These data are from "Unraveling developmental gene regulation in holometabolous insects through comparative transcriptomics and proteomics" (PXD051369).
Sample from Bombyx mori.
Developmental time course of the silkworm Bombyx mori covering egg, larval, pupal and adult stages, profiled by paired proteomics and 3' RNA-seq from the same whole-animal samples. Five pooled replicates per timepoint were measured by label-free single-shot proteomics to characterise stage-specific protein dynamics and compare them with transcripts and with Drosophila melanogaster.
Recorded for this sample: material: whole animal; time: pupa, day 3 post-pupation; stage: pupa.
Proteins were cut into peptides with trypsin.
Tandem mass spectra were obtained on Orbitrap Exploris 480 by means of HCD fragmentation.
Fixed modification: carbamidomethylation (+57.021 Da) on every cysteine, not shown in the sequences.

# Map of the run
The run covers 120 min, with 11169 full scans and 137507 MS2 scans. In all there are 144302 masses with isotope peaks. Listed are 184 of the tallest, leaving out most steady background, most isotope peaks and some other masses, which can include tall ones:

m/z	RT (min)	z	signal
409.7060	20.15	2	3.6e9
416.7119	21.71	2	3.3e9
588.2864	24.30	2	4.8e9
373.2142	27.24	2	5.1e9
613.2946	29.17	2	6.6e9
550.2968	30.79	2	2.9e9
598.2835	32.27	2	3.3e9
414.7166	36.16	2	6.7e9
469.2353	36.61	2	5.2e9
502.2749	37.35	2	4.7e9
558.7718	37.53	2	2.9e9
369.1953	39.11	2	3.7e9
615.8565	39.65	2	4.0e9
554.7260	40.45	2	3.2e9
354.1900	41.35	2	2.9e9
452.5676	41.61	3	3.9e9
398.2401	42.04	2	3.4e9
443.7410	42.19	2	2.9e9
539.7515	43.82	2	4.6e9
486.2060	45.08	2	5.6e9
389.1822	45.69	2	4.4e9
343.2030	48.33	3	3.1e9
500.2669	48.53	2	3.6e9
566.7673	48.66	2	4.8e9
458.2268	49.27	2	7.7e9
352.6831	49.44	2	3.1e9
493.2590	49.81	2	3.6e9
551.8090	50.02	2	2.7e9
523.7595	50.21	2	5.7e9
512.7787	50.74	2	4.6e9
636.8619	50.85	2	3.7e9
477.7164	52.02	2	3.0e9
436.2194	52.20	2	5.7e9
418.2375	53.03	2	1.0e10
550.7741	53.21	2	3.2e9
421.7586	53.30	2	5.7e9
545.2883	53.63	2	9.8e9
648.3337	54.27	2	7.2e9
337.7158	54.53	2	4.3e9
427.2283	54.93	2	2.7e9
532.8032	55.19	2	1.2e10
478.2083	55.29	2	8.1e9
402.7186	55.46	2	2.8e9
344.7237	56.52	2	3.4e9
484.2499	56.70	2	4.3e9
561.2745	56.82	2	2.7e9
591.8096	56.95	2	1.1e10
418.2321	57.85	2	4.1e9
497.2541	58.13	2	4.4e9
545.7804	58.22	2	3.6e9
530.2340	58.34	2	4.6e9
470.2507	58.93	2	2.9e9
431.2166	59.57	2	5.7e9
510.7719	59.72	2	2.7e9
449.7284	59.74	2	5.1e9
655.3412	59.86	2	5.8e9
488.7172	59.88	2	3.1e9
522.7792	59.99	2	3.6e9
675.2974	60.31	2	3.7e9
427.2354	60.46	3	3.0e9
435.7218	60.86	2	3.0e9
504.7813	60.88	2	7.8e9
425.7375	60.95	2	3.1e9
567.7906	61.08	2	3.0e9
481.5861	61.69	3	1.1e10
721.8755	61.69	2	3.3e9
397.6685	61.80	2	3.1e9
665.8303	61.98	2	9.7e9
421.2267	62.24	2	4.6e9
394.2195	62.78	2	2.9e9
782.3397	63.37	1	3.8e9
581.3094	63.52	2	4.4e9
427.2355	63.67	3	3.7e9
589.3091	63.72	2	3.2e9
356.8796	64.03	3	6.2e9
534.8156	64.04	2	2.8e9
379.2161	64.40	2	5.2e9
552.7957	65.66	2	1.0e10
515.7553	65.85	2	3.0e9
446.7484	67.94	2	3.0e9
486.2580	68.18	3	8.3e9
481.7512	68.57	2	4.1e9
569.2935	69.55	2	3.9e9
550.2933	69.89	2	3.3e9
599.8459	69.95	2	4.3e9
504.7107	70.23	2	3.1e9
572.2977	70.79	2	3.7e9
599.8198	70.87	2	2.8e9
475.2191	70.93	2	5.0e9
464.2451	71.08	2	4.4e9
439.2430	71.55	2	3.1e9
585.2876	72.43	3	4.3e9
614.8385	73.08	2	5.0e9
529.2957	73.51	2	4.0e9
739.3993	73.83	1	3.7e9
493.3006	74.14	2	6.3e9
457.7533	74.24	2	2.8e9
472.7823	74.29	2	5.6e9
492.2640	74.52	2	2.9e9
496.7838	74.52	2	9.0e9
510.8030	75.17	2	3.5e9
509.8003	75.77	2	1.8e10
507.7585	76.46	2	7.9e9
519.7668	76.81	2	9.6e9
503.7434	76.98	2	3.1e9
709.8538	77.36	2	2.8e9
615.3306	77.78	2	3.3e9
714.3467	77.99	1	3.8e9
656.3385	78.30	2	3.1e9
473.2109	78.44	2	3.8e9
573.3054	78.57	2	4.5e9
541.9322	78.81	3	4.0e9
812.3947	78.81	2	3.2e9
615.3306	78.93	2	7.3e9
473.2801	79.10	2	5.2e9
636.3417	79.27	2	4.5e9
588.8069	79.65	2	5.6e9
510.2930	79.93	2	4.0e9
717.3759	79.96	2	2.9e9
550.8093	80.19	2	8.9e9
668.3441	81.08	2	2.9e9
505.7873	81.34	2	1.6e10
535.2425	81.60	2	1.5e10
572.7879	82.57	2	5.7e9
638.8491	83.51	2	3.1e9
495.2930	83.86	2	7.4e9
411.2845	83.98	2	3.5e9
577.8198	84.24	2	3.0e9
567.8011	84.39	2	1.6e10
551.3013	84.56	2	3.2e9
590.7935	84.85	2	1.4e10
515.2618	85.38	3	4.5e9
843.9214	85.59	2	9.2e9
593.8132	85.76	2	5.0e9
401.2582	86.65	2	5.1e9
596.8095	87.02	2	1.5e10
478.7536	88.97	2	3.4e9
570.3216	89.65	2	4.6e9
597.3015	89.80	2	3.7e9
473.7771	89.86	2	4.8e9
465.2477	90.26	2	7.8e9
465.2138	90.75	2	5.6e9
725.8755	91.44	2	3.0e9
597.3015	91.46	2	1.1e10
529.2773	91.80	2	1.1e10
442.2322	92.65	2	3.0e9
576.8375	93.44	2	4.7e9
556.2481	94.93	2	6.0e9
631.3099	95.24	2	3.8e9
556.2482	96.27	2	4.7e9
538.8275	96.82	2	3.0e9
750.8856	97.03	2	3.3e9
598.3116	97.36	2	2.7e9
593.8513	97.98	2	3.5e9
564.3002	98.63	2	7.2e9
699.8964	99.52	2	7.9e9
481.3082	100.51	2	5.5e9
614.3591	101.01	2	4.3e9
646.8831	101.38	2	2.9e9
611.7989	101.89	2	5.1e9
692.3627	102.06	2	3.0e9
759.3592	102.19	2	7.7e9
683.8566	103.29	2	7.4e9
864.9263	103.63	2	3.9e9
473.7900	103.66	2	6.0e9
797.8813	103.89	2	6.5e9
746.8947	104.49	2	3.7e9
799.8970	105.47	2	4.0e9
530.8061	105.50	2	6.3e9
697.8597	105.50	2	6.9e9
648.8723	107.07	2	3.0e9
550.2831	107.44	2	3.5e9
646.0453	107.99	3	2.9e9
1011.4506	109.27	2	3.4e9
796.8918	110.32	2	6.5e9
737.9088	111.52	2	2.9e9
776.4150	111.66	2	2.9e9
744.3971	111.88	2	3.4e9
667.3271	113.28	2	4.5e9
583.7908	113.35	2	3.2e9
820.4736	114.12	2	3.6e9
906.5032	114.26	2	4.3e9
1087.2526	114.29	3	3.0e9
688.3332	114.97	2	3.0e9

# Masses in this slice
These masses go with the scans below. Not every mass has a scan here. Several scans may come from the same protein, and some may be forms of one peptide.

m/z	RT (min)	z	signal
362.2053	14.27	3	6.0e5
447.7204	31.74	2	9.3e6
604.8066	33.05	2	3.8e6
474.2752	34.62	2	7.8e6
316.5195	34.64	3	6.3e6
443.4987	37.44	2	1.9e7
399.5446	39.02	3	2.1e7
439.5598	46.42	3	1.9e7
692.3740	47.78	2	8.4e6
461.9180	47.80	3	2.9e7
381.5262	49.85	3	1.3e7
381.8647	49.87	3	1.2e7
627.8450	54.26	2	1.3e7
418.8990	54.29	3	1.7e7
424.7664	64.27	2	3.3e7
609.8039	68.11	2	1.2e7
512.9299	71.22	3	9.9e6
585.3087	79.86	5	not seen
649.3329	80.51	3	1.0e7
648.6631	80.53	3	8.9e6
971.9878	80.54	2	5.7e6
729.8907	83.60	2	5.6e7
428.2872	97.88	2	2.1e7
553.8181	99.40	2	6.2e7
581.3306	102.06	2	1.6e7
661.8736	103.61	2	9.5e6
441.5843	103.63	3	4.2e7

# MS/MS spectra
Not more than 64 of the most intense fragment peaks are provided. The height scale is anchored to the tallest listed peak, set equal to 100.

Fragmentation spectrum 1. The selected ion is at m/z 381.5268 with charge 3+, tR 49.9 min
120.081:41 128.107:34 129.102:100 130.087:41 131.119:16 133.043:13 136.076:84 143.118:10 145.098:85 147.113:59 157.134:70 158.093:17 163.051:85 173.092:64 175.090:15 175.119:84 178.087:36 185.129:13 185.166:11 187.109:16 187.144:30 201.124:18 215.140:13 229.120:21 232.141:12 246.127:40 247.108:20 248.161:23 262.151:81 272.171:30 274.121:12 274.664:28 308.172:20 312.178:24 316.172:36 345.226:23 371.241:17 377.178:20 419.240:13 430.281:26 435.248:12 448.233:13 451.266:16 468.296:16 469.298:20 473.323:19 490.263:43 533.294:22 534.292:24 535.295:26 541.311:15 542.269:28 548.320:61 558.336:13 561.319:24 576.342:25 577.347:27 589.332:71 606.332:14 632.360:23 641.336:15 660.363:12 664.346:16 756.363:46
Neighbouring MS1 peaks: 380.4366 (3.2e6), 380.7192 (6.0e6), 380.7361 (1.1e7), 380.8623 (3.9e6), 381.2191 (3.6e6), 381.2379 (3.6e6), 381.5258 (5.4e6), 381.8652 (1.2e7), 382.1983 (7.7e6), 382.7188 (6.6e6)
Best hit: LCIDVTEHR
P(correct): 0.90
Competing matches: -
From: Ketosynthase family 3 (KS3) domain-containing protein (A0A8R2M228)
Assignments: 133.04 = Imm-C(cam), 158.09 = y1-NH3, 175.12 = y1, 246.13 = a2, 274.12 = b2, 312.18 = y2, 542.27 = y4, 641.34 = y5, 756.36 = y6

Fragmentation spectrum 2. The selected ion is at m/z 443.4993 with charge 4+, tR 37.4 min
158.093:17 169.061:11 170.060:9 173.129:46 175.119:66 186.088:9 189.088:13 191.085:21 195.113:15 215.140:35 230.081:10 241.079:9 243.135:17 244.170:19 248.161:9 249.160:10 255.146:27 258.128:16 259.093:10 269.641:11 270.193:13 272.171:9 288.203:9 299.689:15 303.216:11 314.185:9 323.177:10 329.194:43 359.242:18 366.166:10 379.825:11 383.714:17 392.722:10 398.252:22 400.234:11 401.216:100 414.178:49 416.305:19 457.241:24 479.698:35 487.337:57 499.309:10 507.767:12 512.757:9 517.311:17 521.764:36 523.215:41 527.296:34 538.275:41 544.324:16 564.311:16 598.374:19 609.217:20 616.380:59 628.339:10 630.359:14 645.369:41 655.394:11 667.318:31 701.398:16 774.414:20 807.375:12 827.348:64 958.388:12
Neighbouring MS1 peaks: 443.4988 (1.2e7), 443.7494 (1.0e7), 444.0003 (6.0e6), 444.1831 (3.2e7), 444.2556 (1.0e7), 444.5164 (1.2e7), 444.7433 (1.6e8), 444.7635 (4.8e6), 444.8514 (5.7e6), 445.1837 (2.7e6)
Best hit: unidentified

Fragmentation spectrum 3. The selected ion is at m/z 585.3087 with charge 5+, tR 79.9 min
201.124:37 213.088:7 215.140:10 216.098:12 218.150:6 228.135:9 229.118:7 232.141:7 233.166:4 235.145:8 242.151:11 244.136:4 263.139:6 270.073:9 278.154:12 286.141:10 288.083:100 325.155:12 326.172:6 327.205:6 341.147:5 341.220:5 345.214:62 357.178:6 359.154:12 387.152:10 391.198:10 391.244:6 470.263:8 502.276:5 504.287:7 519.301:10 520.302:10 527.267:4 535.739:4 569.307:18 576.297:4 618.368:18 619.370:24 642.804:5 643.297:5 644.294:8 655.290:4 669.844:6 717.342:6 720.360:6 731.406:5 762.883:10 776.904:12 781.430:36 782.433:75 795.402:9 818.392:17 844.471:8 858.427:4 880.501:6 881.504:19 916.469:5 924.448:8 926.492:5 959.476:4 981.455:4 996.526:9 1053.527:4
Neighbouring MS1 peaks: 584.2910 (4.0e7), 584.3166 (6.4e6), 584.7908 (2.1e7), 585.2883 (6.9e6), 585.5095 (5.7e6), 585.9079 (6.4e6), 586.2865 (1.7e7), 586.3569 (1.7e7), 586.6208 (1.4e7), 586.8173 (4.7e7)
Best hit: SRPIDPEELALLHNIHQTTISGHMGR
P(correct): 0.90
Competing matches: -
From: Ketosynthase family 3 (KS3) domain-containing protein (A0A8R2M228)
Assignments: 232.14 = y2, 569.31 = b5, 644.29 = y6, 795.40 = b7, 858.43 = y8, 924.45 = b8, 959.48 = y9
Likely also present: DGDVYVQLMK (2+), giving 278.15 = y2, 288.08 = b3, 387.15 = b4, 519.30 = y4, 618.37 = y5, 781.43 = y6, 880.50 = y7

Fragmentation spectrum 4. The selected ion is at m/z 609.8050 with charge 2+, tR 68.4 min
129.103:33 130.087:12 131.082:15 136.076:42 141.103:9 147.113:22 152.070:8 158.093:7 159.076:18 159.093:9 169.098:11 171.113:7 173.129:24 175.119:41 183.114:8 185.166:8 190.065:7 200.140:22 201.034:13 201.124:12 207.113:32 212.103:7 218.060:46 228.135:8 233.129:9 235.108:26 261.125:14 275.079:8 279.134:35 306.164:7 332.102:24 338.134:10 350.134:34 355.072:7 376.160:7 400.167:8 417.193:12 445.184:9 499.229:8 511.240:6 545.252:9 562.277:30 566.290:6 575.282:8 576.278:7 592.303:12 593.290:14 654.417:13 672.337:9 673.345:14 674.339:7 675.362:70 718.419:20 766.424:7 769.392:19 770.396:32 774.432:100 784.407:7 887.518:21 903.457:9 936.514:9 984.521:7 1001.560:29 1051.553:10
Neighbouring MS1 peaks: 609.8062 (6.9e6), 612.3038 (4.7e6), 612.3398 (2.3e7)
Best hit: GCNIVINCLR
P(correct): 0.90
Competing matches: -
From: Ketosynthase family 3 (KS3) domain-containing protein (A0A8R2M228)
Assignments: 158.09 = y1-NH3, 175.12 = y1, 190.07 = a2, 218.06 = b2, 332.10 = b3, 417.19 = a4, 445.18 = b4, 545.25 = y4-NH3, 562.28 = y4, 675.36 = y5, 774.43 = y6, 887.52 = y7, 1001.56 = y8

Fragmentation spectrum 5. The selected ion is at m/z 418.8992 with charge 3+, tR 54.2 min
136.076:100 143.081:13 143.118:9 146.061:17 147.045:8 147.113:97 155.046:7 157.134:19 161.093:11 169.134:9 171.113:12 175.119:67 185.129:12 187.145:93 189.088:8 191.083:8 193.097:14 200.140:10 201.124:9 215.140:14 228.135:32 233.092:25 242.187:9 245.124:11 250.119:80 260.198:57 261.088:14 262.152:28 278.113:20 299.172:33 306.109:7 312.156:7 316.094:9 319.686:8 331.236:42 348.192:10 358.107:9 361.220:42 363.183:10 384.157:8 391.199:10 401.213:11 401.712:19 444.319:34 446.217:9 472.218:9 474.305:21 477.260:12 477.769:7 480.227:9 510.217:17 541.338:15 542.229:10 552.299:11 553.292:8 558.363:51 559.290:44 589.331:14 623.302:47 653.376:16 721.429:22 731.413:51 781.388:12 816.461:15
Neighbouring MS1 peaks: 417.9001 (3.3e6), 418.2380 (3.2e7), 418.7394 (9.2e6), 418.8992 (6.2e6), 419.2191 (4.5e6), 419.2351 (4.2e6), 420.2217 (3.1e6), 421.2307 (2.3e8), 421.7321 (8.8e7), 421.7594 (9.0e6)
Best hit: STIHNLDIVSR
P(correct): 0.99
Competing matches: -
From: Ketosynthase family 3 (KS3) domain-containing protein (A0A8R2M228)
Assignments: 161.09 = a2, 175.12 = y1, 189.09 = b2, 245.12 = y2-NH3, 262.15 = y2, 361.22 = y3, 391.20 = b7 2+, 474.31 = y4, 477.26 = y8 2+, 589.33 = y5, 781.39 = b7, 816.46 = y7
Likely also present: NYNLALK (2+), giving 147.11 = y1, 260.20 = y2, 278.11 = b2, 331.24 = y3, 444.32 = y4, 558.36 = y5, 721.43 = y6

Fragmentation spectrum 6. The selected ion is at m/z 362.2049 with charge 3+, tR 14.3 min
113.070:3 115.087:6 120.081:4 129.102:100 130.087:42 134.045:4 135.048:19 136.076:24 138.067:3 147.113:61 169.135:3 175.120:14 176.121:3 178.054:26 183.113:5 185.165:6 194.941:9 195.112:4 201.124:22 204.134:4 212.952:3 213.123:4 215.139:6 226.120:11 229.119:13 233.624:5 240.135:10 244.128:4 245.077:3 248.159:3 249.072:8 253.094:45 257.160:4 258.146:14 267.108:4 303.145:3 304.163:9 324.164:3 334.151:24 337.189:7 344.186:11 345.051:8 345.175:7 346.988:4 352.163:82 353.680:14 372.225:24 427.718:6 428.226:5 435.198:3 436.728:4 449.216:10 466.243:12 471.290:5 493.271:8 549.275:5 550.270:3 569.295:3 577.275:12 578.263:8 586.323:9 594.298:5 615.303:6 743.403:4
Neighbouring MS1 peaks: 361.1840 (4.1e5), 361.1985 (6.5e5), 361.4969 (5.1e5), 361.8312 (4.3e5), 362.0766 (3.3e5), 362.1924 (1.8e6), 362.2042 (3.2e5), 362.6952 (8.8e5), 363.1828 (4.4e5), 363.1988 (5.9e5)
Best hit: VLEKHETTK
P(correct): 0.90
Competing matches: -
From: Ketosynthase family 3 (KS3) domain-containing protein (A0A8R2M228)
Assignments: 129.10 = y1-H2O, 130.09 = y1-NH3, 147.11 = y1, 185.17 = a2, 248.16 = y2, 427.72 = y7-H2O 2+, 436.73 = y7 2+, 493.27 = y8 2+, 615.30 = y5, 743.40 = y6

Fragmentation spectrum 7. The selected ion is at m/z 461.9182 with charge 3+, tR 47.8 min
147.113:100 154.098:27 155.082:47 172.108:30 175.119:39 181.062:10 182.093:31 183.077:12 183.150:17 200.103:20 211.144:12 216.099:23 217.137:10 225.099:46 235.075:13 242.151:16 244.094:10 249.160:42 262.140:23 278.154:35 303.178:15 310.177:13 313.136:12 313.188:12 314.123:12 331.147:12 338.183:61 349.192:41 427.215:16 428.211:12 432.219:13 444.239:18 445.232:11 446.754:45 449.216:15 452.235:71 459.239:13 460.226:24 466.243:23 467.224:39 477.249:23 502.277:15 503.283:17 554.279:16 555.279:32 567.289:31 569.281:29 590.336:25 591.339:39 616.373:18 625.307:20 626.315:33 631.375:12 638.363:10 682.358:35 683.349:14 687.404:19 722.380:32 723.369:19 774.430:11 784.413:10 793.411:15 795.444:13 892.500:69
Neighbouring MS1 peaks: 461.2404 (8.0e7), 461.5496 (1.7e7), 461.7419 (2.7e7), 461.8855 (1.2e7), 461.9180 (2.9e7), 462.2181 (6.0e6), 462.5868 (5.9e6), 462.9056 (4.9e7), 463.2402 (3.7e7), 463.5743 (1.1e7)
Best hit: LYSQPILHEQR
P(correct): 0.99
Competing matches: -
From: Ketosynthase family 3 (KS3) domain-containing protein (A0A8R2M228)
Assignments: 175.12 = y1, 249.16 = a2, 303.18 = y2, 432.22 = y3, 446.75 = y7 2+, 569.28 = y4, 682.36 = y5, 795.44 = y6, 892.50 = y7
Likely also present: QAMLQAMK (2+), giving 147.11 = y1, 200.10 = b2, 278.15 = y2, 331.15 = b3, 349.19 = y3, 477.25 = y4, 590.34 = y5

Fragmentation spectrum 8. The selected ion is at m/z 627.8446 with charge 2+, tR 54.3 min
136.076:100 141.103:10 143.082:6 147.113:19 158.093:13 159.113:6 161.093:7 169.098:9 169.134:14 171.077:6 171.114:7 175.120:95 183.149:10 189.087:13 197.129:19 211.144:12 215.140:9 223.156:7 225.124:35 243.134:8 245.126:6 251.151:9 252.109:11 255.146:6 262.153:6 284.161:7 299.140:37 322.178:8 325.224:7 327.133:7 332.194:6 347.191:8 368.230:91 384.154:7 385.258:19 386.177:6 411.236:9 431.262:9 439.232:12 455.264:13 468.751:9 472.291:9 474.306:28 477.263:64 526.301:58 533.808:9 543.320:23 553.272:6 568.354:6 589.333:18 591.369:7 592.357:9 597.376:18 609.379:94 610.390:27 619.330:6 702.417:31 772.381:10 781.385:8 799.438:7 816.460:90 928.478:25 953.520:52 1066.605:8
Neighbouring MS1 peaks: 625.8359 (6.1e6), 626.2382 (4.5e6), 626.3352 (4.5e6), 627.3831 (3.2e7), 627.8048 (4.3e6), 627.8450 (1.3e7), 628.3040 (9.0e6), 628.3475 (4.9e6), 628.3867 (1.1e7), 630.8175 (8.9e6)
The same neutral mass as scan 5, in a different charge state and at about the same time. Recurring here: that scan's b2, b7, y1, y2, y4, y5, y7 and y8 2+.
Best hit: STIHNLDIVSR
P(correct): 0.99
Competing matches: -
From: Ketosynthase family 3 (KS3) domain-containing protein (A0A8R2M228)
Assignments: 158.09 = y1-NH3, 161.09 = a2, 171.08 = b2-H2O, 175.12 = y1, 189.09 = b2, 245.13 = y2-NH3, 262.15 = y2, 284.16 = b3-H2O, 411.24 = a4, 439.23 = b4, 468.75 = y8-NH3 2+, 474.31 = y4, 477.26 = y8 2+, 533.81 = y9 2+, 553.27 = b5, 589.33 = y5, 619.33 = precursor-NH3 2+, 702.42 = y6, 781.39 = b7, 799.44 = y7-NH3, 816.46 = y7, 953.52 = y8, 1066.61 = y9

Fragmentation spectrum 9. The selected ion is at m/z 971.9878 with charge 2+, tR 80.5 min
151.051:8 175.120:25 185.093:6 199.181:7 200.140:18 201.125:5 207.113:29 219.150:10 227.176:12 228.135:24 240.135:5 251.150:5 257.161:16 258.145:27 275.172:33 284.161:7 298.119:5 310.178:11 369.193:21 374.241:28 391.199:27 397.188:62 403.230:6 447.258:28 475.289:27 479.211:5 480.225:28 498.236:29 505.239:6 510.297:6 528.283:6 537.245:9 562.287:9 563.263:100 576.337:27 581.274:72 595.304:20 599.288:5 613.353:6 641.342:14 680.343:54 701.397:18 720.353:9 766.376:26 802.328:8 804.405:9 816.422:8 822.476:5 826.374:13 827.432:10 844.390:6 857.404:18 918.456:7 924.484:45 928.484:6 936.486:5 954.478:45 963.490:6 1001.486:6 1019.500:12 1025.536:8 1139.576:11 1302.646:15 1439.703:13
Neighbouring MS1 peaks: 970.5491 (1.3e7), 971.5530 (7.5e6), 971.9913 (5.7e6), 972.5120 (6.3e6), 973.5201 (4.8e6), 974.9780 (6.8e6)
Best hit: NLYLHYNTPPGYLSYK
P(correct): 0.99
Competing matches: -
From: Ketosynthase family 3 (KS3) domain-containing protein (A0A8R2M228)
Assignments: 200.14 = a2, 228.14 = b2, 310.18 = y2, 391.20 = b3, 510.30 = y4, 528.28 = internal PPGYL, 641.34 = b5, 720.35 = y12 2+, 804.41 = b6, 827.43 = y7, 918.46 = b7, 924.48 = y8, 1001.49 = b8-H2O, 1019.50 = b8, 1025.54 = y9, 1139.58 = y10, 1302.65 = y11, 1439.70 = y12

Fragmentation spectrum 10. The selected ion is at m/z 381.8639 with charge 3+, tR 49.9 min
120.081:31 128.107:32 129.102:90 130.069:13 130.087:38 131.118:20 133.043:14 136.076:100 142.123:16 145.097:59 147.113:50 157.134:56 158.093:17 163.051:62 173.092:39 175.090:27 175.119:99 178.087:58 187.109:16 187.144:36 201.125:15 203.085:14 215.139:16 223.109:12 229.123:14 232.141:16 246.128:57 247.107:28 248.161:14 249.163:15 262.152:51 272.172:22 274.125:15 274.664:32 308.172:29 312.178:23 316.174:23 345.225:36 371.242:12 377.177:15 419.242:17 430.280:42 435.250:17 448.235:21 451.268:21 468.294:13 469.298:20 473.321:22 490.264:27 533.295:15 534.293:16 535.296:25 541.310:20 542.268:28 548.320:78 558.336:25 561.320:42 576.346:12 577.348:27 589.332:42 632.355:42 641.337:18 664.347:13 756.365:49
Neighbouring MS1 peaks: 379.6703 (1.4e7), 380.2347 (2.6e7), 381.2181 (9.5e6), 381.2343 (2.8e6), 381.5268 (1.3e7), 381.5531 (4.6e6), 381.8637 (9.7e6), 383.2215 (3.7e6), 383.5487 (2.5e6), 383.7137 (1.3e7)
Best hit: LCIDVTEHR isolated at M+1
P(correct): 0.90
Competing matches: -
From: Ketosynthase family 3 (KS3) domain-containing protein (A0A8R2M228)
Assignments: 133.04 = Imm-C(cam), 158.09 = y1-NH3, 175.12 = y1, 246.13 = a2, 274.13 = b2, 312.18 = y2, 542.27 = y4, 641.34 = y5, 756.37 = y6

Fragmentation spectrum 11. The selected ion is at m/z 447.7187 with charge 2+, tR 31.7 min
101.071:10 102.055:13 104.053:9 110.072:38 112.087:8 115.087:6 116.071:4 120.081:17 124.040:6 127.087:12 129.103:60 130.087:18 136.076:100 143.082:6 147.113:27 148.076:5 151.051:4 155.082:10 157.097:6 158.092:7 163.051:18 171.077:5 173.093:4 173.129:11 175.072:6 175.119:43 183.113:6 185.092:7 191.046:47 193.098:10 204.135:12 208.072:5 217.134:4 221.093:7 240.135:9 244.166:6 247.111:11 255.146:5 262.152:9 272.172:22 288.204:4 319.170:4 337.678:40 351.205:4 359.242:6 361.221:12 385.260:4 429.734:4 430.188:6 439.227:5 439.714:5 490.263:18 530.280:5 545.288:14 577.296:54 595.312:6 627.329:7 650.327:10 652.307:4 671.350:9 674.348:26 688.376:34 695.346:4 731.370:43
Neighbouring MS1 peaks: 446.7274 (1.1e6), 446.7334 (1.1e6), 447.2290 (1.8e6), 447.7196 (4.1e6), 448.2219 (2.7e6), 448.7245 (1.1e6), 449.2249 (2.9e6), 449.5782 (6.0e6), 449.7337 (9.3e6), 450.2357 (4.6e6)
Best hit: YGPSEVSR
P(correct): 0.99
Competing matches: -
From: Ketosynthase family 3 (KS3) domain-containing protein (A0A8R2M228)
Assignments: 102.06 = Imm-E, 112.09 = Imm-R-NH3, 136.08 = Imm-Y, 158.09 = y1-NH3, 175.12 = y1, 193.10 = a2, 221.09 = b2, 262.15 = y2, 337.68 = y6 2+, 361.22 = y3, 490.26 = y4, 577.30 = y5, 674.35 = y6, 731.37 = y7

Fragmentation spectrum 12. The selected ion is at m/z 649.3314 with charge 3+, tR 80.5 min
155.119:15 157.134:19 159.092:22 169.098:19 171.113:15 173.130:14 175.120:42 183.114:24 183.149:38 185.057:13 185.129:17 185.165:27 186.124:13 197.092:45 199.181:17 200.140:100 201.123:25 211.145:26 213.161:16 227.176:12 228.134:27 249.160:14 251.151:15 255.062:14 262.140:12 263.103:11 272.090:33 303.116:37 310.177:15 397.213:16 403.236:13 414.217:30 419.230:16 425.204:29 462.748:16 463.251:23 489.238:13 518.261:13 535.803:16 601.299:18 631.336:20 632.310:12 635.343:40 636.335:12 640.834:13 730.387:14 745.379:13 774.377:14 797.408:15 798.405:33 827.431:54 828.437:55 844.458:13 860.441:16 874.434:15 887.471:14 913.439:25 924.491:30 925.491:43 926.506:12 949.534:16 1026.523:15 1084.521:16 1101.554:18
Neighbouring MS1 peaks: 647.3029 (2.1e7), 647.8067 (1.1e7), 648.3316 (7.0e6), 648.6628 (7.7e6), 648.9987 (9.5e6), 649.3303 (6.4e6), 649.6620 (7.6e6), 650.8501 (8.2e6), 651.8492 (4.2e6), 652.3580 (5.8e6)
Best hit: NLYLHYNTPPGYLSYK isolated at M+3
P(correct): 0.55
Competing matches: anything else (0.45)
From: Ketosynthase family 3 (KS3) domain-containing protein (A0A8R2M228), if the peptide is right
Assignments: 200.14 = a2, 228.13 = b2, 310.18 = y2, 397.21 = y3, 414.22 = y7 2+, 462.75 = y8 2+, 463.25 = y8 2+ 13C, 518.26 = internal PGYLS, 730.39 = y6, 827.43 = y7, 828.44 = y7 13C, 924.49 = y8, 925.49 = y8 13C

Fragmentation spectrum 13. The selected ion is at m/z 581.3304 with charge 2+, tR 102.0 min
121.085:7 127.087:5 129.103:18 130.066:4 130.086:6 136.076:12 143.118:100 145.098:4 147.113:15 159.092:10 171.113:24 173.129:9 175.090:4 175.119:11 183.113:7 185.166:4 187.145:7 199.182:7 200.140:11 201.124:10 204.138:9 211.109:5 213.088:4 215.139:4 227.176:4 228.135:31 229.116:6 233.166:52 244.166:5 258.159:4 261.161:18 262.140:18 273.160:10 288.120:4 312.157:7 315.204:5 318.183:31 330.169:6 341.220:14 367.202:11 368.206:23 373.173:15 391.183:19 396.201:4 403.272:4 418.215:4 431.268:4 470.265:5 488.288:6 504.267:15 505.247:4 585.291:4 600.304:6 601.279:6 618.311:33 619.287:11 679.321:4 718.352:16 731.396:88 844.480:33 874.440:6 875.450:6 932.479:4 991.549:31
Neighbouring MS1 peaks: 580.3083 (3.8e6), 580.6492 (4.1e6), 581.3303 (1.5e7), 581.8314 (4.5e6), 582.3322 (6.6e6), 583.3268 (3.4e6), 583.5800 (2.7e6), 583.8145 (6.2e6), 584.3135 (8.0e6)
Best hit: GIFILNIEDK
P(correct): 0.99
Competing matches: -
From: Ketosynthase family 3 (KS3) domain-containing protein (A0A8R2M228)
Assignments: 129.10 = y1-H2O, 130.09 = y1-NH3, 143.12 = a2, 147.11 = y1, 171.11 = b2, 199.18 = internal IL-CO, 200.14 = internal LN-CO, 227.18 = internal IL, 228.14 = internal LN, 233.17 = internal IF-CO, 261.16 = internal IF, 262.14 = y2, 318.18 = b3, 341.22 = internal ILN, 373.17 = y3-H2O, 391.18 = y3, 403.27 = a4, 431.27 = b4, 470.27 = internal LNIE, 488.29 = internal FILN, 504.27 = y4, 600.30 = y5-H2O, 601.28 = y5-NH3, 618.31 = y5, 731.40 = y6, 844.48 = y7, 991.55 = y8

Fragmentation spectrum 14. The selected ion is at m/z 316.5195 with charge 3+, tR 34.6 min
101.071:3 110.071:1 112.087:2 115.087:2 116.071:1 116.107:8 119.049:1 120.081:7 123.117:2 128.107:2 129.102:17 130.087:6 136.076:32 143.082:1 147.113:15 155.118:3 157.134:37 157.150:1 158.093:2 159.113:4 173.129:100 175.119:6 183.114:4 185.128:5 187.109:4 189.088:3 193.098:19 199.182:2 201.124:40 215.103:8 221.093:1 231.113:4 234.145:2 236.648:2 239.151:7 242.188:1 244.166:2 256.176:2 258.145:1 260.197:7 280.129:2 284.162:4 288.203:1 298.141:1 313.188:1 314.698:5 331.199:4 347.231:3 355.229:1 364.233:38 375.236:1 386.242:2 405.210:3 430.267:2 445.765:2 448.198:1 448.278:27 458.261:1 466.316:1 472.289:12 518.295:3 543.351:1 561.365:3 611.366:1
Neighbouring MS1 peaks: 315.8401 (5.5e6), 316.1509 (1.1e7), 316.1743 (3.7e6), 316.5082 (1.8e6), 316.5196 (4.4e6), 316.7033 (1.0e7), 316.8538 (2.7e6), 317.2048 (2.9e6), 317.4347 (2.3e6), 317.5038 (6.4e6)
Best hit: GYVRPLSR
P(correct): 0.99
Competing matches: -
From: Ketosynthase family 3 (KS3) domain-containing protein (A0A8R2M228)
Assignments: 112.09 = Imm-R-NH3, 136.08 = Imm-Y, 158.09 = y1-NH3, 175.12 = y1, 193.10 = a2, 221.09 = b2, 236.65 = y4 2+, 314.70 = y5 2+, 355.23 = y6-H2O 2+, 364.23 = y6 2+, 375.24 = y3, 445.77 = y7 2+, 466.32 = internal VRPL, 472.29 = y4, 611.37 = y5-NH3

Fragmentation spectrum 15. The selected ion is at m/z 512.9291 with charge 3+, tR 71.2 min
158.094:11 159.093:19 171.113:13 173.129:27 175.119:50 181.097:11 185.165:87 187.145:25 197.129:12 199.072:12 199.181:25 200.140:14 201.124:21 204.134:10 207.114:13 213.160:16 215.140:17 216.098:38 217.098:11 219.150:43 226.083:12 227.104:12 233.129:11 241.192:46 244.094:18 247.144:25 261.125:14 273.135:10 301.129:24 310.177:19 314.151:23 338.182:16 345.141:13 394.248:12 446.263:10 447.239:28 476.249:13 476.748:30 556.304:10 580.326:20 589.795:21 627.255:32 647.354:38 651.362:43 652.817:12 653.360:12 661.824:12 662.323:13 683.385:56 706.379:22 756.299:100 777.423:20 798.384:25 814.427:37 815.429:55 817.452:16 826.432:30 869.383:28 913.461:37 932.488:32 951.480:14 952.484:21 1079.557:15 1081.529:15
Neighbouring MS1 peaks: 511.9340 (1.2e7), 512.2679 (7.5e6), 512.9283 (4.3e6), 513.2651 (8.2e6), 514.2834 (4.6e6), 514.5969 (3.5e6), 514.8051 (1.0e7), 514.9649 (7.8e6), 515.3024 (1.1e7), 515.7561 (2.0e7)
Best hit: ITNEFN[Deamidated]GISIHYK
P(correct): 0.90
Competing matches: -
From: Ketosynthase family 3 (KS3) domain-containing protein (A0A8R2M228)
Assignments: 187.15 = a2, 197.13 = b2-H2O, 215.14 = b2, 310.18 = y2, 447.24 = y3, 647.35 = y5, 652.82 = y11-H2O 2+, 661.82 = y11 2+, 662.32 = y11 2+ 13C, 817.45 = y7, 932.49 = y8, 1079.56 = y9

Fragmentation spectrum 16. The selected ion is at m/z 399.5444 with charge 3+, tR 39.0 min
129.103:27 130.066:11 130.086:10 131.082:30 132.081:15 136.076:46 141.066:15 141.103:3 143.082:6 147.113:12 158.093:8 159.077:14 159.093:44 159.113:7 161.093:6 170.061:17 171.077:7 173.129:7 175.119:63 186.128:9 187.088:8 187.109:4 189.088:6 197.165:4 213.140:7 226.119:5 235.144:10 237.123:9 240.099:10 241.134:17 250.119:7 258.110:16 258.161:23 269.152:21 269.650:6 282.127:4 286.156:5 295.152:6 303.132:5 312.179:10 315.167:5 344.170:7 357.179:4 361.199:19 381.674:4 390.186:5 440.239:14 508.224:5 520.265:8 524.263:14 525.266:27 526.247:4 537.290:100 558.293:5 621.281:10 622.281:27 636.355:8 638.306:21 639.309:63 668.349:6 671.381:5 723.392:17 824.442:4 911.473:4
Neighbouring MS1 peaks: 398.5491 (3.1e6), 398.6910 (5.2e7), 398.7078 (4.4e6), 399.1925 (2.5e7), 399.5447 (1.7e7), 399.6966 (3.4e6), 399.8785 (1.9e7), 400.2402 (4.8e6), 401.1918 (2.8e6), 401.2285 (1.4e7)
Best hit: WVSTSVPQHR
P(correct): 0.99
Competing matches: -
From: Ketosynthase family 3 (KS3) domain-containing protein (A0A8R2M228)
Assignments: 158.09 = y1-NH3, 159.09 = Imm-W, 175.12 = y1, 258.16 = a2, 269.15 = y4 2+, 286.16 = b2, 295.15 = y2-NH3, 312.18 = y2, 440.24 = y3, 520.27 = y4-NH3, 537.29 = y4, 636.36 = y5, 723.39 = y6, 824.44 = y7, 911.47 = y8

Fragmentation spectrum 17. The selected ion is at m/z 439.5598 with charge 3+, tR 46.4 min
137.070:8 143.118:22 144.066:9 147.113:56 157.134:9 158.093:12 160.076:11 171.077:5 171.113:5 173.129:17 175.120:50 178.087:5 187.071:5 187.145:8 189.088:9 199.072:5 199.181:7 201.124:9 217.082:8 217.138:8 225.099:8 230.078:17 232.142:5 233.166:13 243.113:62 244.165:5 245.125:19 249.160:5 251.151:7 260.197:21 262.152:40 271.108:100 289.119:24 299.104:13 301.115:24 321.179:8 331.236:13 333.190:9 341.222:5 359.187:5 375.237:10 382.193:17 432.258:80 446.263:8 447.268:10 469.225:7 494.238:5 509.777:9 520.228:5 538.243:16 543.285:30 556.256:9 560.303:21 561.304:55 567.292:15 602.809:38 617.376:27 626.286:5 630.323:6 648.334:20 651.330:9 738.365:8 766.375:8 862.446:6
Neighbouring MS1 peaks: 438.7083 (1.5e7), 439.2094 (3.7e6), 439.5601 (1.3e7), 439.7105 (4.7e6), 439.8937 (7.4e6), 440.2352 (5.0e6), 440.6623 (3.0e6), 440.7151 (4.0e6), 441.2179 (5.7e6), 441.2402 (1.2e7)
Best hit: MLHSSLSEGISR
P(correct): 0.99
Competing matches: -
From: Ketosynthase family 3 (KS3) domain-containing protein (A0A8R2M228)
Assignments: 158.09 = y1-NH3, 175.12 = y1, 217.14 = a2, 245.13 = y2-NH3, 262.15 = y2, 375.24 = y3, 382.19 = b3, 432.26 = y4, 469.23 = b4, 538.24 = b5-H2O, 556.26 = b5, 561.30 = y5, 630.32 = y6-H2O, 648.33 = y6, 651.33 = b6-H2O, 738.37 = b7-H2O

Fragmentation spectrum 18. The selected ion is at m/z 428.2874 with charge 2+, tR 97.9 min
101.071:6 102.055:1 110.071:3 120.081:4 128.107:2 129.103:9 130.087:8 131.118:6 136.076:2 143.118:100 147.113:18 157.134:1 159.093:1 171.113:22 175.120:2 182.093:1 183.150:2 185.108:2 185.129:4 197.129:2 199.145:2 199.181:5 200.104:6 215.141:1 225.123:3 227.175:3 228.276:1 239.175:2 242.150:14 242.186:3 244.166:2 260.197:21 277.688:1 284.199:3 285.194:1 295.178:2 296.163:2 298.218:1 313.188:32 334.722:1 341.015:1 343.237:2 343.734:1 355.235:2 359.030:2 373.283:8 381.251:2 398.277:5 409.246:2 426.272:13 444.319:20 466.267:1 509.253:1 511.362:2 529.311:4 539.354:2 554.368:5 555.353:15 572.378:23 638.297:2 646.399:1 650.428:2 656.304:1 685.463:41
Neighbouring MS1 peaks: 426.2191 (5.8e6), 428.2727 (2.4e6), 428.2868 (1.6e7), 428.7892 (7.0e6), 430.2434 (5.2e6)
Best hit: GLLQAILK
P(correct): 0.95
Competing matches: -
From: Ketosynthase family 3 (KS3) domain-containing protein (A0A8R2M228)
Assignments: 101.07 = Imm-Q, 129.10 = y1-H2O, 130.09 = y1-NH3, 143.12 = a2, 147.11 = y1, 157.13 = internal AI-CO, 171.11 = b2, 185.13 = internal AI, 199.18 = internal LL-CO, 200.10 = internal QA, 227.18 = internal LL, 242.15 = internal LQ, 242.19 = y2-H2O, 260.20 = y2, 284.20 = b3, 313.19 = internal LQA, 334.72 = y6-NH3 2+, 343.24 = y6 2+, 355.24 = internal LLQ, 373.28 = y3, 426.27 = internal LLQA, 444.32 = y4, 466.27 = b5-NH3, 555.35 = y5-NH3, 572.38 = y5, 685.46 = y6

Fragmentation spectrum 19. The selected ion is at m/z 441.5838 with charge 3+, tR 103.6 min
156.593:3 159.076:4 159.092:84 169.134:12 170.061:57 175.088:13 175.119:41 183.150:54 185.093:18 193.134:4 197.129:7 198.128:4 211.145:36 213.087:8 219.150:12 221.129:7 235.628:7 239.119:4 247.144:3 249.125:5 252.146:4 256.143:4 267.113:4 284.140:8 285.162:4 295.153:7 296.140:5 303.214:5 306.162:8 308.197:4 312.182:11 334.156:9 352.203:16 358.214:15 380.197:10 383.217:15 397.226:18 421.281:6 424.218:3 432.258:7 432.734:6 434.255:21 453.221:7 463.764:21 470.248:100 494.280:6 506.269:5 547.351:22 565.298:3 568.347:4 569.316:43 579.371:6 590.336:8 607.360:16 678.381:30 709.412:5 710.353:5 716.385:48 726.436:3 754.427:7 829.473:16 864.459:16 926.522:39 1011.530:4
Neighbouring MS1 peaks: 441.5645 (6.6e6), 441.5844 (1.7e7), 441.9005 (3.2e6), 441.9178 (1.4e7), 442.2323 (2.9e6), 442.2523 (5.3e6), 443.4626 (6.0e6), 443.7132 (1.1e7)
Best hit: WPLPLFVSAHR
P(correct): 0.99
Competing matches: -
From: Ketosynthase family 3 (KS3) domain-containing protein (A0A8R2M228)
Assignments: 156.59 = y2 2+, 159.08 = internal SA, 159.09 = Imm-W, 175.12 = y1, 183.15 = internal PL-CO, 211.15 = internal PL, 219.15 = internal FV-CO, 235.63 = y4 2+, 247.14 = internal FV, 256.14 = a2, 284.14 = b2, 285.16 = y5 2+, 295.15 = y2-NH3, 308.20 = internal PLP, 312.18 = y2, 358.21 = internal PLF, 383.22 = y3, 397.23 = b3, 421.28 = internal PLPL, 453.22 = y4-NH3, 463.76 = y8 2+, 470.25 = y4, 494.28 = b4, 568.35 = internal PLPLF, 569.32 = y5, 607.36 = b5, 716.39 = y6, 726.44 = a6, 754.43 = b6, 829.47 = y7, 926.52 = y8
Likely also present: DPVFWMIMKR (3+), giving 213.09 = b2, 303.21 = y2, 434.26 = y3, 678.38 = y5, 864.46 = y6, 1011.53 = y7

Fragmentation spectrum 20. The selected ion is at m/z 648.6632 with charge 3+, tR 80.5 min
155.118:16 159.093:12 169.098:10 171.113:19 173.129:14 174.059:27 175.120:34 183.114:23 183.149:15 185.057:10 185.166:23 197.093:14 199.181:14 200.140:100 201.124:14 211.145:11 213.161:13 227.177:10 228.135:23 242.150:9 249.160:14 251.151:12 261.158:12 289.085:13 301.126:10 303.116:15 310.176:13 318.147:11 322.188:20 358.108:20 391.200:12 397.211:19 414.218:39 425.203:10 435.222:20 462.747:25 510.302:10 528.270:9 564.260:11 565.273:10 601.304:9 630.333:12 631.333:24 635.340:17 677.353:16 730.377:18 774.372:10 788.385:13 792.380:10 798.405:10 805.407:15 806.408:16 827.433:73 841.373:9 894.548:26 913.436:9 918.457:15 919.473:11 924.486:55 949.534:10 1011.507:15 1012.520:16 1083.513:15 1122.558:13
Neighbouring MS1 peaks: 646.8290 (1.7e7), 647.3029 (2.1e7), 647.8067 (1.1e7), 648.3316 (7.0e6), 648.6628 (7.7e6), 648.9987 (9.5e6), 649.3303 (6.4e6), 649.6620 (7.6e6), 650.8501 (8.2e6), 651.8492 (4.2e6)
Best hit: NLYLHYNTPPGYLSYK isolated at M+1
P(correct): 0.99
Competing matches: -
From: Ketosynthase family 3 (KS3) domain-containing protein (A0A8R2M228)
Assignments: 200.14 = a2, 228.14 = b2, 310.18 = y2, 318.15 = internal PGY, 391.20 = b3, 397.21 = y3, 414.22 = y7 2+, 462.75 = y8 2+, 510.30 = y4, 730.38 = y6, 827.43 = y7, 918.46 = b7, 924.49 = y8, 1122.56 = y10-NH3

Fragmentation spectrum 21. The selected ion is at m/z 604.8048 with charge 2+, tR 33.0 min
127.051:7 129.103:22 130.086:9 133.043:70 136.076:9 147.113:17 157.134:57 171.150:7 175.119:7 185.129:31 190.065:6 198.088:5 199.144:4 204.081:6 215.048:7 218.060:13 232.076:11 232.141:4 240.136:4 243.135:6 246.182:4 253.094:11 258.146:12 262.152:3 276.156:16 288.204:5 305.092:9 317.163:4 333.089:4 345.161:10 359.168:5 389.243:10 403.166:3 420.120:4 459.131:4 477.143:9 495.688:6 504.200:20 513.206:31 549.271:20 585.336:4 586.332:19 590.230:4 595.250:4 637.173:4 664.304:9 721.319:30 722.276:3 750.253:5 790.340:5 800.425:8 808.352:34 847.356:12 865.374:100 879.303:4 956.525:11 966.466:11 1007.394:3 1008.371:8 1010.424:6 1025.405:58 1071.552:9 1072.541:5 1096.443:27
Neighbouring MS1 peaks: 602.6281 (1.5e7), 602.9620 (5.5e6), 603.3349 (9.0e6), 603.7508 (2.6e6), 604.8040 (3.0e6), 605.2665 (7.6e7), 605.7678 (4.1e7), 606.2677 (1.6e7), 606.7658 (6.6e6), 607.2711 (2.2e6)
Best hit: HDGVSQPAEIR
P(correct): 0.90
Competing matches: -
From: Ketosynthase family 3 (KS3) domain-containing protein (A0A8R2M228)
Assignments: 175.12 = y1, 253.09 = b2, 288.20 = y2, 585.34 = y5, 721.32 = b7, 800.43 = y7, 956.53 = y9, 1071.55 = y10
Likely also present: LACGSGDCIEK (2+), giving 147.11 = y1, 185.13 = b2, 276.16 = y2, 345.16 = b3, 389.24 = y3, 549.27 = y4, 808.35 = y7, 865.37 = y8, 1025.41 = y9, 1096.44 = y10

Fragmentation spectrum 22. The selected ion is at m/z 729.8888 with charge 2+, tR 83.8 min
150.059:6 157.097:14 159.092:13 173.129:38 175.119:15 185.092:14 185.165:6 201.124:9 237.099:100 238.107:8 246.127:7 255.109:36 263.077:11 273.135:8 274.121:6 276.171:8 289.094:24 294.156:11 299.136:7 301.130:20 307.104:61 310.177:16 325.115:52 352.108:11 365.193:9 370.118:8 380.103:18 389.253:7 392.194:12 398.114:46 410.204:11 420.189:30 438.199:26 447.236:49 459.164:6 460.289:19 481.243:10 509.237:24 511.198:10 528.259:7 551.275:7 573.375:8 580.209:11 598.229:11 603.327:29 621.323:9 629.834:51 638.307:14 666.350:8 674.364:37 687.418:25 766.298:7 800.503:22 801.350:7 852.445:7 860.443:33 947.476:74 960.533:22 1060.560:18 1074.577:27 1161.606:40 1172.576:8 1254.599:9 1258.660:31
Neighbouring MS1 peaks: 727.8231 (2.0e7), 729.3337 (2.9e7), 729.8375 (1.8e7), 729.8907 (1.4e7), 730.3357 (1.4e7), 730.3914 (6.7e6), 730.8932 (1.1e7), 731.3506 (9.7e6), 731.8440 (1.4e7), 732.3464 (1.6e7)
Best hit: SLPSNCLNIALTR
P(correct): 0.99
Competing matches: -
From: Ketosynthase family 3 (KS3) domain-containing protein (A0A8R2M228)
Assignments: 173.13 = a2, 175.12 = y1, 201.12 = b2, 276.17 = y2, 299.14 = internal PSN, 389.25 = y3, 459.16 = internal PSNC, 460.29 = y4, 481.24 = b5-H2O, 573.38 = y5, 621.32 = y11-NH3 2+, 629.83 = y11 2+, 687.42 = y6, 800.50 = y7, 960.53 = y8, 1074.58 = y9, 1161.61 = y10, 1258.66 = y11

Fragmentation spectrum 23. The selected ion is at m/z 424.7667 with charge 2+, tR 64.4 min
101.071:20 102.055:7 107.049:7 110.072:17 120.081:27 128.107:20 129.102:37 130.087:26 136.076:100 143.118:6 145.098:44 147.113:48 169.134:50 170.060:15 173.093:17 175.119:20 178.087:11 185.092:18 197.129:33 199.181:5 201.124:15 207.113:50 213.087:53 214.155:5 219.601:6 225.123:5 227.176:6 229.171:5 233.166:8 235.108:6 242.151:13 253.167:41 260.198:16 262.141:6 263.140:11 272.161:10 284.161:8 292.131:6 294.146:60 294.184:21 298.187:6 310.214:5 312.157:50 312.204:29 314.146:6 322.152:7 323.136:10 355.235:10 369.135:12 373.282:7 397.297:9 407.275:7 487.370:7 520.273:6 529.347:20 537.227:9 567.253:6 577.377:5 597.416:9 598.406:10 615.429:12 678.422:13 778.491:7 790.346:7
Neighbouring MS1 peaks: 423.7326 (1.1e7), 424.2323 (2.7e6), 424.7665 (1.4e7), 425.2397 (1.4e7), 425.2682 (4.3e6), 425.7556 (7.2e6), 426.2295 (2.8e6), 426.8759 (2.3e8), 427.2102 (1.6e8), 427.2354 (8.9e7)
Best hit: VATGFIIK
P(correct): 0.90
Competing matches: -
From: Ketosynthase family 3 (KS3) domain-containing protein (A0A8R2M228)
Assignments: 120.08 = Imm-F, 129.10 = y1-H2O, 130.09 = y1-NH3, 143.12 = a2, 147.11 = y1, 260.20 = y2, 272.16 = b3, 373.28 = y3, 577.38 = y5, 678.42 = y6

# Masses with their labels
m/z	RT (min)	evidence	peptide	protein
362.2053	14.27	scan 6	VLEKHETTK	Ketosynthase family 3 (KS3) domain-containing protein (A0A8R2M228)
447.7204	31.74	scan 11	YGPSEVSR	Ketosynthase family 3 (KS3) domain-containing protein (A0A8R2M228)
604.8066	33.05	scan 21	HDGVSQPAEIR	Ketosynthase family 3 (KS3) domain-containing protein (A0A8R2M228)
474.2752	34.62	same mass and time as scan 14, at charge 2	GYVRPLSR	Ketosynthase family 3 (KS3) domain-containing protein (A0A8R2M228)
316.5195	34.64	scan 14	GYVRPLSR	Ketosynthase family 3 (KS3) domain-containing protein (A0A8R2M228)
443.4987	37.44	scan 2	unknown	-
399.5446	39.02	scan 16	WVSTSVPQHR	Ketosynthase family 3 (KS3) domain-containing protein (A0A8R2M228)
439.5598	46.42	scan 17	MLHSSLSEGISR	Ketosynthase family 3 (KS3) domain-containing protein (A0A8R2M228)
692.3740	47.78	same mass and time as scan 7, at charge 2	LYSQPILHEQR	Ketosynthase family 3 (KS3) domain-containing protein (A0A8R2M228)
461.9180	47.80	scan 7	LYSQPILHEQR	Ketosynthase family 3 (KS3) domain-containing protein (A0A8R2M228)
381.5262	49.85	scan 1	LCIDVTEHR	Ketosynthase family 3 (KS3) domain-containing protein (A0A8R2M228)
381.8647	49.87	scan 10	LCIDVTEHR isolated at M+1	Ketosynthase family 3 (KS3) domain-containing protein (A0A8R2M228)
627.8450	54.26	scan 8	STIHNLDIVSR	Ketosynthase family 3 (KS3) domain-containing protein (A0A8R2M228)
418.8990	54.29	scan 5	STIHNLDIVSR	Ketosynthase family 3 (KS3) domain-containing protein (A0A8R2M228)
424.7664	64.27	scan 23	VATGFIIK	Ketosynthase family 3 (KS3) domain-containing protein (A0A8R2M228)
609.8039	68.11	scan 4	GCNIVINCLR	Ketosynthase family 3 (KS3) domain-containing protein (A0A8R2M228)
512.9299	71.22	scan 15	ITNEFN[Deamidated]GISIHYK	Ketosynthase family 3 (KS3) domain-containing protein (A0A8R2M228)
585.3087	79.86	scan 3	SRPIDPEELALLHNIHQTTISGHMGR	Ketosynthase family 3 (KS3) domain-containing protein (A0A8R2M228)
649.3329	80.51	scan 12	NLYLHYNTPPGYLSYK isolated at M+3 (uncertain)	Ketosynthase family 3 (KS3) domain-containing protein (A0A8R2M228), if the peptide is right
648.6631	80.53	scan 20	NLYLHYNTPPGYLSYK isolated at M+1	Ketosynthase family 3 (KS3) domain-containing protein (A0A8R2M228)
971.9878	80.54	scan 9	NLYLHYNTPPGYLSYK	Ketosynthase family 3 (KS3) domain-containing protein (A0A8R2M228)
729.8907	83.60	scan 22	SLPSNCLNIALTR	Ketosynthase family 3 (KS3) domain-containing protein (A0A8R2M228)
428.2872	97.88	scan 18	GLLQAILK	Ketosynthase family 3 (KS3) domain-containing protein (A0A8R2M228)
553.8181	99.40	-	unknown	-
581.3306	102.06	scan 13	GIFILNIEDK	Ketosynthase family 3 (KS3) domain-containing protein (A0A8R2M228)
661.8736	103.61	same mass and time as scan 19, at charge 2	WPLPLFVSAHR	Ketosynthase family 3 (KS3) domain-containing protein (A0A8R2M228)
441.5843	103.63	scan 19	WPLPLFVSAHR	Ketosynthase family 3 (KS3) domain-containing protein (A0A8R2M228)

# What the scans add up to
- Scans 1, 3, 4, 5, 6, 7, 8, 9, 10, 11, 13, 14, 15, 16, 17, 18, 19, 20, 21, 22 and 23: 18 peptides of Ketosynthase family 3 (KS3) domain-containing protein (A0A8R2M228). These scans cover residues 465-490, 740-749, 793-800, 802-814, 870-880, 944-954, 978-985, 1063-1073, 1075-1083, 1099-1107, 1185-1197, 1240-1249, 1593-1602, 1661-1680, 1683-1690, 1751-1766 and 1823-1833 of its 2310 residues. Scan 12 may belong here too.